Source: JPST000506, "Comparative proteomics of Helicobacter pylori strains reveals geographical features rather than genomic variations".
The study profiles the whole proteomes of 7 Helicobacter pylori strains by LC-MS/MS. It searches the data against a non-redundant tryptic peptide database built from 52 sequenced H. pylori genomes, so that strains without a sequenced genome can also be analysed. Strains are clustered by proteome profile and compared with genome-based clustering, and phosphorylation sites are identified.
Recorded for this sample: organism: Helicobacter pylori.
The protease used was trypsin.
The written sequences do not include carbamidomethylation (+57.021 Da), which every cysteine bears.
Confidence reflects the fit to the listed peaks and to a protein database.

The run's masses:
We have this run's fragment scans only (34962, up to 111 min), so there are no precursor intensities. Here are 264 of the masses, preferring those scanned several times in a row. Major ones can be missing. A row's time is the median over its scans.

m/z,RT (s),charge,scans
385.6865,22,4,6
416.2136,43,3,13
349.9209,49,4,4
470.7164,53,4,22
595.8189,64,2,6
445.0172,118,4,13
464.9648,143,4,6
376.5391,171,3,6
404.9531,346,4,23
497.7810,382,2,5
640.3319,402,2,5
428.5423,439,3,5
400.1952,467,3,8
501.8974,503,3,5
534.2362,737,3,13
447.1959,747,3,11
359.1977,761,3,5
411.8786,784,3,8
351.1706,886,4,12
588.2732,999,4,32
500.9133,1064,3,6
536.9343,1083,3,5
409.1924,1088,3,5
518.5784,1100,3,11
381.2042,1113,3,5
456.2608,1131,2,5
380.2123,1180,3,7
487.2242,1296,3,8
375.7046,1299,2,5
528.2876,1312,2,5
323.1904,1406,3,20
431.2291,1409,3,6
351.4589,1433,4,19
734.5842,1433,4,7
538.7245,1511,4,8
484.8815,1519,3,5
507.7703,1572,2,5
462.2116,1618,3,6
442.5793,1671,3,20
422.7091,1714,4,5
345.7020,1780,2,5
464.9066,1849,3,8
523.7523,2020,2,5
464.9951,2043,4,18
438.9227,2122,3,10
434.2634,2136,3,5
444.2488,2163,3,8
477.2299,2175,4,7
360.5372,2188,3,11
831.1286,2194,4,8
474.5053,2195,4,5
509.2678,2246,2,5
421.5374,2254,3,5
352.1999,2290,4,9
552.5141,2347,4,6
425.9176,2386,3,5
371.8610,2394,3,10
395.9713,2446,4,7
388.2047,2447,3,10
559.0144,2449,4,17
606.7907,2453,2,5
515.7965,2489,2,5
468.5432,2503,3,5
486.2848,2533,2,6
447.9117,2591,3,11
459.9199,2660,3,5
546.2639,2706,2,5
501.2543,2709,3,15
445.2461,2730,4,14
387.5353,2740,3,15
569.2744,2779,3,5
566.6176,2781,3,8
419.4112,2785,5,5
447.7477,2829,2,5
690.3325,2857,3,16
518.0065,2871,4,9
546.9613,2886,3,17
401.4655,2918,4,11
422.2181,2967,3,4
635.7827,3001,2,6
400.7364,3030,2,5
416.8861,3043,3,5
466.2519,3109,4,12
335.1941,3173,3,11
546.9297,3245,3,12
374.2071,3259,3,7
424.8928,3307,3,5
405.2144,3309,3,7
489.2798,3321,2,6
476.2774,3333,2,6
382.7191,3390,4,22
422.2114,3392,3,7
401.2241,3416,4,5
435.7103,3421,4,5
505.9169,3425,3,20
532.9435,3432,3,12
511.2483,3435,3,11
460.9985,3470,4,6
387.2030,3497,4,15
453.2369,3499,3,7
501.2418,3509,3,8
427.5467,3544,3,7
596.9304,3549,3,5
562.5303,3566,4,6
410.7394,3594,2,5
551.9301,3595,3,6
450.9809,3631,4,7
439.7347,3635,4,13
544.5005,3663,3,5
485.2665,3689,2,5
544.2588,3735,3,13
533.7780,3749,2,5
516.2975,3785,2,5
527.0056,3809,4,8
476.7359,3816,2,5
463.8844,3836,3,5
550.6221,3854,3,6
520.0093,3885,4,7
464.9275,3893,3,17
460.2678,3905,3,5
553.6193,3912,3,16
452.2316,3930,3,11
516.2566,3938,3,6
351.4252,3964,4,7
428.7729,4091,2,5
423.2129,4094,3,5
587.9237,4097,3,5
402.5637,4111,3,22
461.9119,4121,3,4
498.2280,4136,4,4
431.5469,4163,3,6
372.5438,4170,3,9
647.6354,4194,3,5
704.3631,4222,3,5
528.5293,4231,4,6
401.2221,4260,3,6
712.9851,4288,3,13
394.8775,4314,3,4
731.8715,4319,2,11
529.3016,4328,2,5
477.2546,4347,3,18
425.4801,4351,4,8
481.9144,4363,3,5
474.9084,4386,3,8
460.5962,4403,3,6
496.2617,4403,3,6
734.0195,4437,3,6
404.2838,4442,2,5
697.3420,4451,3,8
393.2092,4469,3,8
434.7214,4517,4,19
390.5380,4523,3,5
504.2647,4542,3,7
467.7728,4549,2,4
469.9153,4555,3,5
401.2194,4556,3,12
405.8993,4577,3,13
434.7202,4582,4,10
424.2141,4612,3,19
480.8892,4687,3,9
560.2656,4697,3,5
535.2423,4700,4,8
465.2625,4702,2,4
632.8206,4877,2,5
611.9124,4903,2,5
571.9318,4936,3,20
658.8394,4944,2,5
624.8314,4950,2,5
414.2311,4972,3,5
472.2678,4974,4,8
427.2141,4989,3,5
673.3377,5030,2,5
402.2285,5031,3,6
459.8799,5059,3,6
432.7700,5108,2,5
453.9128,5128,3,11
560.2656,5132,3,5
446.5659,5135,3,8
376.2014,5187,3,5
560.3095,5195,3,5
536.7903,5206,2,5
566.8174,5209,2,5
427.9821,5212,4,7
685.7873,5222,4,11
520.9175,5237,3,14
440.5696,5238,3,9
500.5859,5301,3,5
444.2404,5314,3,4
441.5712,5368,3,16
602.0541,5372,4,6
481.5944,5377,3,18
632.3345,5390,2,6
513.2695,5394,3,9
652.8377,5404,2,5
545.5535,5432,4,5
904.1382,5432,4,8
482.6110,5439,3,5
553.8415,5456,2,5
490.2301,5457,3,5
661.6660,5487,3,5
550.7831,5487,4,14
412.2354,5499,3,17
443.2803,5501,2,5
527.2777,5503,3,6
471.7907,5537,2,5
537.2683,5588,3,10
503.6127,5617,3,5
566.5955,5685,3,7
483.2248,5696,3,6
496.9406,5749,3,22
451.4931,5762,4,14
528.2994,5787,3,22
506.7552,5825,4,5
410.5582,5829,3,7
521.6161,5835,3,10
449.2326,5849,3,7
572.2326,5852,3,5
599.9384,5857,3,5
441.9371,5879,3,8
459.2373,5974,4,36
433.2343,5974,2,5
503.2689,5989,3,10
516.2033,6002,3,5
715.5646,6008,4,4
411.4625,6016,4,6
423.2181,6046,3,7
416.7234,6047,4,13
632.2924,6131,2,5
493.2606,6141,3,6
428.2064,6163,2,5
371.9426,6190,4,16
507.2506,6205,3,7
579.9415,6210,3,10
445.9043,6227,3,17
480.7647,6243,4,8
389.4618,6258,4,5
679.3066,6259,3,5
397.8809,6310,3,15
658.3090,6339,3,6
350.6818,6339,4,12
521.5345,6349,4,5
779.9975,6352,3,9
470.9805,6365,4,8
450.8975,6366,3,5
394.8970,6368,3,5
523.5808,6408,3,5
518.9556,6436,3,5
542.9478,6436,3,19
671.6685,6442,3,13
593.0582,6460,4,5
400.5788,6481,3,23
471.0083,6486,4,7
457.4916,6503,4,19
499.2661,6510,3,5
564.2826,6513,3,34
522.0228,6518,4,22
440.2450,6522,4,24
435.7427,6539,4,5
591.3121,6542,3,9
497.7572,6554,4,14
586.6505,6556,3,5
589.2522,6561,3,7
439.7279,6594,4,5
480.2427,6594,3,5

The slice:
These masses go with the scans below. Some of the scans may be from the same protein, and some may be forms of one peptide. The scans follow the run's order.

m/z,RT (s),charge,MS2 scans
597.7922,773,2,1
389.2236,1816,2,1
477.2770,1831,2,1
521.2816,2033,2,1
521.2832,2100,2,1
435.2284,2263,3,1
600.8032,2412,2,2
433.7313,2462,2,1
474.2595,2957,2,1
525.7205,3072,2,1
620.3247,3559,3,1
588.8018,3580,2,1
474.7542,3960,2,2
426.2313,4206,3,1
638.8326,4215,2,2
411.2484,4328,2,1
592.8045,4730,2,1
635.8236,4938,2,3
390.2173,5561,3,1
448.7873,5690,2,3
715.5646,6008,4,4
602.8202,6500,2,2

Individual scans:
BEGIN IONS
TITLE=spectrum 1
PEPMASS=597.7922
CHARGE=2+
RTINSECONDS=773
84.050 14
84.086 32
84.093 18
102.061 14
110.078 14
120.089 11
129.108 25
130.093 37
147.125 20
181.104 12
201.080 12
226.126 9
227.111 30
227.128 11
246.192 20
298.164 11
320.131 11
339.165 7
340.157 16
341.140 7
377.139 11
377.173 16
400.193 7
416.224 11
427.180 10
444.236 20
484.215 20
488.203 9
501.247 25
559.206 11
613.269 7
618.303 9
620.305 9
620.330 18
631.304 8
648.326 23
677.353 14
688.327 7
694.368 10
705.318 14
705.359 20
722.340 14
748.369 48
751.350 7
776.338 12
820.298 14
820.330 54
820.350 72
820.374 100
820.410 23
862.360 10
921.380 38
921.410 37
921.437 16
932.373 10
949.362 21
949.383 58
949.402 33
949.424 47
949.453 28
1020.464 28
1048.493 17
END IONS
Fragment ions: b8 at 820.350, a9 at 921.410, y1-NH3 at 130.093, b9 at 949.402, b2-NH3 at 227.111, b5 at 501.247, b6 at 648.326, y2 at 246.192, b4 at 444.236, b5-NH3 at 484.215, a6 at 620.330, b10 at 1048.493, b7 at 705.318, a7 at 677.353, b3-NH3 at 298.164, int FGD at 320.131, a4 at 416.224, y6 at 694.368, b4-NH3 at 427.180, y8-H2O at 862.360, b9-NH3 at 932.373, b2-H2O at 226.126, b6-NH3 at 631.304, y6-NH3^2 at 339.165, b7-NH3 at 688.327, y7 at 751.350
Best hit: SRAEGFGDEVK
Probability: 0.99

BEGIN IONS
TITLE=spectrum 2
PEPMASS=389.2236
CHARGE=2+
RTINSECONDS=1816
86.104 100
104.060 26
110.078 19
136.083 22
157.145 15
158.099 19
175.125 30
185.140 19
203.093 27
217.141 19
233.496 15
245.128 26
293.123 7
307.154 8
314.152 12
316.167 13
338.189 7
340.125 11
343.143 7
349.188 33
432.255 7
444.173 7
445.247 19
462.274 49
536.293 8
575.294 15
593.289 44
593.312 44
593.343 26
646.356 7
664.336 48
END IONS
Fragment ions: y4 at 462.274, y6 at 664.336, y5 at 593.312, y3 at 349.188, y1 at 175.125, y2-NH3 at 245.128, y1-NH3 at 158.099, y4-NH3 at 445.247, y5-H2O at 575.294, b3 at 316.167, y6-H2O at 646.356
Best hit: IAMISSR
Probability: 0.99

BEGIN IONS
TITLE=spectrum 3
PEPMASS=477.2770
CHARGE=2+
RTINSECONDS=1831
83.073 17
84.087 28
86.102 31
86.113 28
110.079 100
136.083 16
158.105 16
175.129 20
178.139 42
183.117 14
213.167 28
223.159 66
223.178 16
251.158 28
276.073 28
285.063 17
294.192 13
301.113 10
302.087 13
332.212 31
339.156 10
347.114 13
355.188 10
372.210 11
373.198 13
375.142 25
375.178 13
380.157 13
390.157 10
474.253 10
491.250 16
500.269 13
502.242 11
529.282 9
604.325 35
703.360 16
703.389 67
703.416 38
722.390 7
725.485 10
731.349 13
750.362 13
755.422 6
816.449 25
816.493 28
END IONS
Fragment ions: y6 at 703.389, a2 at 223.159, y5 at 604.325, b3-H2O at 332.212, b2 at 251.158, y7 at 816.493, y3-NH3 at 375.142, y4 at 491.250, int LVC at 373.198, b6 at 722.390
Best hit: HIVLVCGR
Probability: 0.99

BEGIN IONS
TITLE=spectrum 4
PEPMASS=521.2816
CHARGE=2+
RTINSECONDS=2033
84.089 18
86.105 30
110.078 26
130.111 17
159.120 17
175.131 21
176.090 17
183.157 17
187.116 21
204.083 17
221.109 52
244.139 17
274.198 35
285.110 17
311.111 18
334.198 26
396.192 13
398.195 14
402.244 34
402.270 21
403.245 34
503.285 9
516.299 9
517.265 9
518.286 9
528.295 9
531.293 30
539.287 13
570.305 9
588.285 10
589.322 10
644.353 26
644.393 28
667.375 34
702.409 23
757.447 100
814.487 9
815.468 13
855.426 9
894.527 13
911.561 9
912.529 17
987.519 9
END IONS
Fragment ions: y7 at 757.447, b2-CH4SO at 221.109, y2 at 274.198, y3 at 403.245, y5 at 531.293, y6 at 644.353, b2 at 285.110, b3 at 398.195, y8 at 894.527
Best hit: M(+15.99)HLLGAEVR
Probability: 0.99

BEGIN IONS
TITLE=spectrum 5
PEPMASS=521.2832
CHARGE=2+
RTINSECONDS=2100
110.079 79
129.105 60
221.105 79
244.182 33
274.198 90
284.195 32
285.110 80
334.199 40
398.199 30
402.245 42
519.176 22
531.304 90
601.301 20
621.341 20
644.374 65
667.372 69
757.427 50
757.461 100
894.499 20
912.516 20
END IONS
Same precursor as scan 4. The peaks in common include that scan's b2, b3, y2, y5 and y7.
Fragment ions: y7 at 757.461, y2 at 274.198, y5 at 531.304, b2 at 285.110, b2-CH4SO at 221.105, y6 at 644.374, b3-CH4SO at 334.199, b3 at 398.199, b6-H2O at 621.341, y8 at 894.499
Best hit: M(+15.99)HLLGAEVR
Probability: 0.99

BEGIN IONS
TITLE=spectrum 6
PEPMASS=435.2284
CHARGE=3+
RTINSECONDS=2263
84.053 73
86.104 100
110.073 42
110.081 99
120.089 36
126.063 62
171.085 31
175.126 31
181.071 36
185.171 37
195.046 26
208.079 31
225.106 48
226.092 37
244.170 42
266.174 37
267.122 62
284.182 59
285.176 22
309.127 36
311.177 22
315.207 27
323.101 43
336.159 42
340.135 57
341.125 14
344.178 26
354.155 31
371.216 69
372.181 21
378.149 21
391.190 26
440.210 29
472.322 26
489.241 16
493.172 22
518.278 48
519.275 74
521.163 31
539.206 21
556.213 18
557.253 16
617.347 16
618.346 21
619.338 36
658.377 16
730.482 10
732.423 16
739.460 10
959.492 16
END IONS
Fragment ions: y4 M+1 at 519.275, y3 at 371.216, y2 at 284.182, y4 at 518.278, imm(H) at 110.073, y5 M+1 at 618.346, b5-NH3 at 556.213, y5 at 617.347
Best hit: ESQNNLVFSHK selected as M+1
Probability: 0.85
Alternatives: another sequence or form [0.15]

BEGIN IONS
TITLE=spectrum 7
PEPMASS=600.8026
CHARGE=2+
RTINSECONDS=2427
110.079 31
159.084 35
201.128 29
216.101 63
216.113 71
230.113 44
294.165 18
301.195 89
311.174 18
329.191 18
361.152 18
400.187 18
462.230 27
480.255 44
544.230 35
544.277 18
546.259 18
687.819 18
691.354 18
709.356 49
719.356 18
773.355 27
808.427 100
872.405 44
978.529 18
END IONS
Fragment ions: y7-CH4SO at 808.427, a4 at 301.195, b3 at 216.101, y6-CH4SO at 709.356, y4-CH4SO at 480.255, y7 at 872.405, b2 at 159.084, y4 at 544.230, y6 at 773.355, b4-H2O at 311.174, b4 at 329.191, y9-CH4SO at 978.529
Best hit: TGGIVTQYSM(+15.99)K
Probability: 0.90

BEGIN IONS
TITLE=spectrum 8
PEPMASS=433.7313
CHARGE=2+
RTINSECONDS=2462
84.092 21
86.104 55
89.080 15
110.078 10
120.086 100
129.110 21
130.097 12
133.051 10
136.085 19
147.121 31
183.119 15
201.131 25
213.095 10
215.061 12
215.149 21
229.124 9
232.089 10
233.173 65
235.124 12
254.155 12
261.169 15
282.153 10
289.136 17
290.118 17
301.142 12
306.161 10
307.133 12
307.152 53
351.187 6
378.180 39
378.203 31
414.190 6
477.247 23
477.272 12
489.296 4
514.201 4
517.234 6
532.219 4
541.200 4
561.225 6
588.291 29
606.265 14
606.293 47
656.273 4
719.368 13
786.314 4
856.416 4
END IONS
Fragment ions: a2 at 233.173, y2 at 307.152, y5 at 606.293, y3 at 378.180, y5-H2O at 588.291, y4 at 477.247, y2-H2O at 289.136, y2-NH3 at 290.118, b2 at 261.169, y6 at 719.368, y6-H2O^2 at 351.187
Best hit: FIEVACK
Probability: 0.99

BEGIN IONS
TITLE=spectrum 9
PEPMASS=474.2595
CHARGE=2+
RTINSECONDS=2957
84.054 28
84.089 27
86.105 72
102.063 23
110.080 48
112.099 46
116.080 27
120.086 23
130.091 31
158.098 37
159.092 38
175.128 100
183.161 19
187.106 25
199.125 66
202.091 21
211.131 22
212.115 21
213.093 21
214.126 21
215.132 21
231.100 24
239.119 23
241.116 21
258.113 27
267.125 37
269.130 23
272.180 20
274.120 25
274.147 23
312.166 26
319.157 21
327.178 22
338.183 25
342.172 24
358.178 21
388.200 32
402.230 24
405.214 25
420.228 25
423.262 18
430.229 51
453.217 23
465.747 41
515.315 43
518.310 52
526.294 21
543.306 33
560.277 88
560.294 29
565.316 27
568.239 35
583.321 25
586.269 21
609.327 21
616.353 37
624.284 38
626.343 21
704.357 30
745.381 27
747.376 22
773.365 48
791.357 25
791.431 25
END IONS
Fragment ions: y4 at 518.310, b3 at 430.229, b6 at 773.365, a4 at 515.315, prec-NH3^2 at 465.747, imm(W) at 159.092, y1-NH3 at 158.098, b4 at 543.306, y3-NH3 at 388.200, y5 at 704.357, y3 at 405.214, y6 at 791.431, a3 at 402.230, b5-H2O at 626.343, b4-NH3 at 526.294
Best hit: RSWLTER
Probability: 0.99

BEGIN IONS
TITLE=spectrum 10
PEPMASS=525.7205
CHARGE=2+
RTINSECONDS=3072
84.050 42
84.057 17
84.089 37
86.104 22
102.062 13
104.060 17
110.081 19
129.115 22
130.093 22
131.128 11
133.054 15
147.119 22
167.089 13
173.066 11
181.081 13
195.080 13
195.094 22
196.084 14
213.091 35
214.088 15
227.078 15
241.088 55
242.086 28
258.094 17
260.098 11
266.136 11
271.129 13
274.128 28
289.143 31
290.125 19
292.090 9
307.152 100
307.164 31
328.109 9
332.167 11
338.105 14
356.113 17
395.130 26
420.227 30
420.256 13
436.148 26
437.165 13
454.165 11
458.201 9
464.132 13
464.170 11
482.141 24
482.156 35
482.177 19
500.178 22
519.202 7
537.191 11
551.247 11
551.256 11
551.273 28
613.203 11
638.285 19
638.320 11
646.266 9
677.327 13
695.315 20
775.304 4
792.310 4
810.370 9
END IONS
Fragment ions: y2 at 307.152, b2 at 241.088, a2 at 213.091, b5-H2O at 482.156, y3 at 420.227, y4 at 551.273, b4-H2O at 395.130, y1-NH3 at 130.093, y1 at 147.119, b5 at 500.178, y6 at 695.315, y2-NH3 at 290.125, y5 at 638.285, b3 at 356.113, b3-H2O at 338.105, y6-H2O at 677.327, b6-H2O at 613.203, int SML at 332.167, a3 at 328.109, y7 at 810.370, y7-H2O at 792.310
Best hit: (-17.03)-QEDGSMLCK
Probability: 0.99

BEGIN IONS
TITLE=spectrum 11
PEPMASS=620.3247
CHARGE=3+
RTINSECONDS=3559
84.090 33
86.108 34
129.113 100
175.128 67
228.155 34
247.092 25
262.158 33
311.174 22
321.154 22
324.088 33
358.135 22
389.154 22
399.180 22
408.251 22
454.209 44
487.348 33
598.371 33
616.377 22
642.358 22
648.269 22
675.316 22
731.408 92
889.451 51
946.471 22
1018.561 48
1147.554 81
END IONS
Fragment ions: imm(R) at 129.113, y6 at 731.408, y10 at 1147.554, y8 at 889.451, y4 at 487.348, y5-H2O at 598.371, int NQD at 358.135, y5 at 616.377
Best hit: LNQDIKEESADEIAKR
Probability: 0.90

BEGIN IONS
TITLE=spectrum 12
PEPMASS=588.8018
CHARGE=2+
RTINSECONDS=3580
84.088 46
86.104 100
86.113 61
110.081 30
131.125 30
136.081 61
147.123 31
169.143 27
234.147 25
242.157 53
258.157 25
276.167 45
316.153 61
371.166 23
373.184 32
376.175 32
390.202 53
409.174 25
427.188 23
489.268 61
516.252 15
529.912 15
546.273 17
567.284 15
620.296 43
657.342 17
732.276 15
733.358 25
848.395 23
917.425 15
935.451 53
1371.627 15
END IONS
Fragment ions: int SDL at 316.153, y4 at 489.268, y8 at 935.451, y3 at 390.202, b2 at 242.157, y5 at 620.296, y3-NH3 at 373.184, b4-NH3 at 427.188, y7 at 848.395, y8-H2O at 917.425
Best hit: IQSDLMVNEK
Probability: 0.99

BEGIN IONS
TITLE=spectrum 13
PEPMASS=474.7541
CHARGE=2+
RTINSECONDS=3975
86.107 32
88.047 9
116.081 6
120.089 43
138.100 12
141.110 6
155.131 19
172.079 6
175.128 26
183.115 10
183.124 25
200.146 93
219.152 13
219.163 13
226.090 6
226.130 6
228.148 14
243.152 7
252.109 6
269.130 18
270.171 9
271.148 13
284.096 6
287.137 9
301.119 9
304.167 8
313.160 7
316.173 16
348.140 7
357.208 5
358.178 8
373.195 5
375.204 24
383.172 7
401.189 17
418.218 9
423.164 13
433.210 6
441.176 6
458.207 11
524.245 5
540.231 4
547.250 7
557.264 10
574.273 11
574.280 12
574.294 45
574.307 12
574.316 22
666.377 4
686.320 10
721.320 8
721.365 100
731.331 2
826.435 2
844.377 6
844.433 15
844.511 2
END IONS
Fragment ions: y6 at 721.365, a2 at 200.146, y5 at 574.294, b3 at 375.204, y3-NH3 at 401.189, y4-NH3 at 458.207, y5-NH3 at 557.264, y2-NH3 at 287.137, int GNE at 301.119, y2 at 304.167, b3-NH3 at 358.178
Best hit: NLFVGNER
Probability: 0.99

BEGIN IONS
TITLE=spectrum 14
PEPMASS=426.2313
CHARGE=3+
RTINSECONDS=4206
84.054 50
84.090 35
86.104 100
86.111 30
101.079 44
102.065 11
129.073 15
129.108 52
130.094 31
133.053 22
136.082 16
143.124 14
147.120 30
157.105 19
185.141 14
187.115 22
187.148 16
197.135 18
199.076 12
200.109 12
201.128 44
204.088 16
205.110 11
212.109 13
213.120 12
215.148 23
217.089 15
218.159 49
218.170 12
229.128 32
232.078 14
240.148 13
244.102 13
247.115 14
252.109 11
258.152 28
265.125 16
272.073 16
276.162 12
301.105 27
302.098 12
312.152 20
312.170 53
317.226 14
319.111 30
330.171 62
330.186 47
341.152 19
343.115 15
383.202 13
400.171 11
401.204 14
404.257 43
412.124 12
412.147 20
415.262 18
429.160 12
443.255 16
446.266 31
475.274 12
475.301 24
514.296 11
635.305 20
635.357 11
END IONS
Fragment ions: b3 at 330.171, y2-NH3 at 201.128, y4 at 404.257, y5 at 475.301, b2-H2O at 197.135, a4 at 415.262, a2 at 187.148, b4 at 443.255, y3 at 317.226, b5 at 514.296
Best hit: ITDLAQCASVAK
Probability: 0.99

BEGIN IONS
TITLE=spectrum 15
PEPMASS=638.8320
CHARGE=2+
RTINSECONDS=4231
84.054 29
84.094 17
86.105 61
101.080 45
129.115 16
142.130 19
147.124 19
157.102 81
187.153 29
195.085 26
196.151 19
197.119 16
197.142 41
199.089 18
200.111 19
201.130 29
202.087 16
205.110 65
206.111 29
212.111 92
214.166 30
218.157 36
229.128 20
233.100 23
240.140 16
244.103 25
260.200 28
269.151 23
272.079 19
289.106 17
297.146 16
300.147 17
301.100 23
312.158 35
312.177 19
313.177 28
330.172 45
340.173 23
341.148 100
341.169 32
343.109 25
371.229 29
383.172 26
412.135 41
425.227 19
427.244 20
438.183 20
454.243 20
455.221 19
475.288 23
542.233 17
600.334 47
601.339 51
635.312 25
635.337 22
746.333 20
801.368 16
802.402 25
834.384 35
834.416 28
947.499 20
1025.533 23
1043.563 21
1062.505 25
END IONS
Fragment ions: b3 at 330.172, y2 at 218.157, b3-H2O at 312.158, y2-NH3 at 201.130, y8 at 834.416, y6 at 635.312, y10 at 1062.505, b7 at 802.402, y5 at 475.288, y7-NH3 at 746.333, y9 at 947.499, b4-H2O at 425.227
Best hit: ITDLAQCASVAK
Probability: 0.99

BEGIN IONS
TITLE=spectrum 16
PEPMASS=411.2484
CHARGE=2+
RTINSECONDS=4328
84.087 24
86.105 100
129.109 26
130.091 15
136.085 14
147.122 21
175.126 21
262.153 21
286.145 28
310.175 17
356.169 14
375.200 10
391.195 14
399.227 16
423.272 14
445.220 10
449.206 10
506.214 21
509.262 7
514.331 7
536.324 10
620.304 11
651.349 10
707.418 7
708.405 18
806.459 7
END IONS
Fragment ions: b3 at 286.145, y6 at 708.405, y2 at 310.175, b4 at 399.227, y1-NH3 at 130.091, y3 at 423.272, y4 at 536.324, y5 at 651.349
Best hit: IGDIIYK
Probability: 0.99

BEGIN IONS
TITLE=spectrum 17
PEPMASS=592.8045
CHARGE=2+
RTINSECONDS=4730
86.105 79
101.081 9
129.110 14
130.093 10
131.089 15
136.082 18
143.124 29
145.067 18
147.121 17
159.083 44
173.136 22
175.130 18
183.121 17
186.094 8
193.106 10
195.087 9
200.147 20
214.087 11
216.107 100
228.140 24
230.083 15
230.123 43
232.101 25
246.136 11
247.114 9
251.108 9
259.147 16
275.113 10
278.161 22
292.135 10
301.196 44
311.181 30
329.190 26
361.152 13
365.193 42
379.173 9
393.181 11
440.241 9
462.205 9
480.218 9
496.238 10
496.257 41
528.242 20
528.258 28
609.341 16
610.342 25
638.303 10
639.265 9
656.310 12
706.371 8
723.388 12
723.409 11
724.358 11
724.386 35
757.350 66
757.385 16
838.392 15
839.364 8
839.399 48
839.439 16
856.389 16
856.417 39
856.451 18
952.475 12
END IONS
Against scan 7, this peptide measures about 16.00 Da lighter. Recurring here: that scan's b4. Shifted by that mass: scan 7's y4 to 528.242, y6 to 757.350, y7 to 856.417.
Fragment ions: y6 at 757.350, y7-NH3 at 839.399, y3 at 365.193, y7 at 856.417, b4-H2O at 311.181, b4 at 329.190, y2 at 278.161, y4 at 528.242, y7-H2O at 838.392, y8-NH3 at 952.475, y5 at 656.310, int TQY at 393.181, y5-H2O at 638.303, y5-NH3 at 639.265, y6^2 at 379.173
Best hit: TGGIVTQYSMK
Probability: 0.99

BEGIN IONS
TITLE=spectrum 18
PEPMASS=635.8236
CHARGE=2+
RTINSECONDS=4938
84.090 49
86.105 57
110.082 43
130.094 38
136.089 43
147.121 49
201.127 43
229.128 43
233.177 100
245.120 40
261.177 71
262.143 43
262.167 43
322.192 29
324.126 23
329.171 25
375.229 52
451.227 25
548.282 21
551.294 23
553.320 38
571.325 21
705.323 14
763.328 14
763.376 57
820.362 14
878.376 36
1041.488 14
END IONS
Fragment ions: no ion series assigned
Best hit: not identified

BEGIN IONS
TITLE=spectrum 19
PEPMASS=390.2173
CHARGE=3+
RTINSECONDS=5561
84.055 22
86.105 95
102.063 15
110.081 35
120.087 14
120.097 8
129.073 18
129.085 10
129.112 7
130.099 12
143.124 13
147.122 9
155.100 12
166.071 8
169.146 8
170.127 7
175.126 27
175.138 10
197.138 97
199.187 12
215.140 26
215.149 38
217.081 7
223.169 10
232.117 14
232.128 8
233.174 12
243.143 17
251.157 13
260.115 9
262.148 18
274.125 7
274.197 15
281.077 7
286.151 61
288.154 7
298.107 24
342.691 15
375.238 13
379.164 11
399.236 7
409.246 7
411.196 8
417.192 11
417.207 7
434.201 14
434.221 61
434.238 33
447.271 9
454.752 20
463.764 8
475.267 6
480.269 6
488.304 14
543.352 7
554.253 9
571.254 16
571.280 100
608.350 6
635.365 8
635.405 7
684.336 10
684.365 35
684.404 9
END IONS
Fragment ions: y4 at 571.280, y4^2 at 286.151, y3 at 434.221, y5 at 684.365, y1 at 175.126, a2 at 215.140, y7-H2O^2 at 454.752, b2 at 243.143, y2 at 274.197, y5^2 at 342.691, y3-NH3 at 417.192, y2-NH3^2 at 129.085, y4-NH3 at 554.253, int IHC at 411.196, y7^2 at 463.764, y6^2 at 399.236
Best hit: EIEIIHCVR
Probability: 0.99

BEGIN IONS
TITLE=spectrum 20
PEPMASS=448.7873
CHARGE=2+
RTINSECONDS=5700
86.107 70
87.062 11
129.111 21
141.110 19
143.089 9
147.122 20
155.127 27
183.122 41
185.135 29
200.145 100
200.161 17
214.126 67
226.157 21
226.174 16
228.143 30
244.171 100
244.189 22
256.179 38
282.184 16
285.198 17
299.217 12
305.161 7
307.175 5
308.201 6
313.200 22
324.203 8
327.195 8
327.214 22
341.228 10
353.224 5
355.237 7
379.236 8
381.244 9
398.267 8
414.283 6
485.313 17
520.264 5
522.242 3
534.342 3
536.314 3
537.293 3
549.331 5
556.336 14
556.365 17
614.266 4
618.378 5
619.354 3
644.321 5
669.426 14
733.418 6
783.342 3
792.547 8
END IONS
Fragment ions: a2 at 200.145, y2 at 244.171, int AAA at 214.126, b2 at 228.143, int AAAV at 313.200, int IAAA at 327.214, y2-H2O at 226.157, y5 at 485.313, y6 at 556.336, y7 at 669.426, b3 at 341.228, b3-NH3 at 324.203, y4 at 414.283, b8-NH3 at 733.418, b6-H2O at 536.314, b6-NH3 at 537.293
Best hit: NLIAAAVPK
Probability: 0.99

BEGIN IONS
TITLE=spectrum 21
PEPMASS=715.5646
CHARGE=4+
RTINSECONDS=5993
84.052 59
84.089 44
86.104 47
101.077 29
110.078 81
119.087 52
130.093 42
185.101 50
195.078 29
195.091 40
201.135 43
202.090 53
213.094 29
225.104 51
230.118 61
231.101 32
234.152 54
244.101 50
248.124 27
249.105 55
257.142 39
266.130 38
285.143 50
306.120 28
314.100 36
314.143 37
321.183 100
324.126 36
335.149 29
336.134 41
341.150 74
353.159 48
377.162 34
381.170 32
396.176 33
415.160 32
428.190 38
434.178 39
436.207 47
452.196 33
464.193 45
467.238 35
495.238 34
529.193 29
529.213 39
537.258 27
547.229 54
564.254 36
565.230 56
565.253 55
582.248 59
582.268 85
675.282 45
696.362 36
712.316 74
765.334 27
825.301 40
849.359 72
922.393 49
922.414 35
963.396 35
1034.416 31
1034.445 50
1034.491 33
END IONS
Fragment ions: no ion series assigned
Best hit: unknown

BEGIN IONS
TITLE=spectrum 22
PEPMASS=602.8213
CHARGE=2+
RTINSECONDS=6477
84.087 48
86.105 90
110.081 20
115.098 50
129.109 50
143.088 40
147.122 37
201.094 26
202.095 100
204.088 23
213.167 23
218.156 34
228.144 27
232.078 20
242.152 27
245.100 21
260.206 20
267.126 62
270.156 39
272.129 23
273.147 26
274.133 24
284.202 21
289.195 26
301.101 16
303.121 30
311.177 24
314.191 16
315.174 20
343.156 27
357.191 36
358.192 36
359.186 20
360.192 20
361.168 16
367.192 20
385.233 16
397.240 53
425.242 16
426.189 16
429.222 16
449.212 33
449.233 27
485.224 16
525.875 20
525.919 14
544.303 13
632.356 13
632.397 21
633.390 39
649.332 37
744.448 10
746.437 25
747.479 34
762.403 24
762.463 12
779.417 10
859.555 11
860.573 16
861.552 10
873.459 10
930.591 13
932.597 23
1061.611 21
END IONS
Fragment ions: y6 at 649.332, y2 at 218.156, y4 at 449.212, y3 at 289.195, y5-NH3^2 at 273.147, y7 at 762.403, b3 at 315.174, b4-NH3 at 426.189, y8-NH3 at 873.459
Best hit: SNLQISICAAK
Probability: 0.90

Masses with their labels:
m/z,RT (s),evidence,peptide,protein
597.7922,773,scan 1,SRAEGFGDEVK,a variant or close relative of gatA
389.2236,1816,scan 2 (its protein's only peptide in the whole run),IAMISSR,Murein DD-endopeptidase MepM (A0AAD1DB15) (rests on one peptide)
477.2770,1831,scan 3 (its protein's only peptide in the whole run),HIVLVCGR,tRNA (Guanosine(37)-N1)-methyltransferase TrmD (A0A438WAS6) (rests on one peptide)
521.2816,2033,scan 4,M(+15.99)HLLGAEVR,trpB
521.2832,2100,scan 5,M(+15.99)HLLGAEVR,trpB
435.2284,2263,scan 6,ESQNNLVFSHK selected as M+1,-
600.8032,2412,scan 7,TGGIVTQYSM(+15.99)K,dnaE
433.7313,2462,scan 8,FIEVACK,a variant or close relative of miaB
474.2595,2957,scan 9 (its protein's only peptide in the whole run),RSWLTER,cynT (rests on one peptide)
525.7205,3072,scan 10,(-17.03)-QEDGSMLCK,a variant or close relative of trxB
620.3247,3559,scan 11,LNQDIKEESADEIAKR,ruvB
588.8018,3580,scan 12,IQSDLMVNEK,dnaE
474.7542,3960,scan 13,NLFVGNER,psd
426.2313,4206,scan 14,ITDLAQCASVAK,metB
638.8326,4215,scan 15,ITDLAQCASVAK,metB
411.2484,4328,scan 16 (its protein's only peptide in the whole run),IGDIIYK,Vacuolating cytotoxin domain-containing protein (A0AAE7TS70) (rests on one peptide)
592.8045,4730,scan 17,TGGIVTQYSMK,dnaE
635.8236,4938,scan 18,not assigned,-
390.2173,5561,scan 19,EIEIIHCVR,nusA
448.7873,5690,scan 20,NLIAAAVPK,Flagellar M-ring protein (A0A2A6XDU5)
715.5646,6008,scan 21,not assigned,-
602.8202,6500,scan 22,SNLQISICAAK,ruvB

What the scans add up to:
- Scans 7, 12 and 17: 2 peptides of DNA polymerase III subunit alpha (dnaE, Q9ZJF9). These scans cover residues 569-579 and 1188-1197 of its 1211 residues.
- Scans 11 and 22: 2 peptides of Holliday junction branch migration complex subunit RuvB (ruvB, Q9ZM57). These scans cover residues 37-47 and 198-213 of its 336 residues.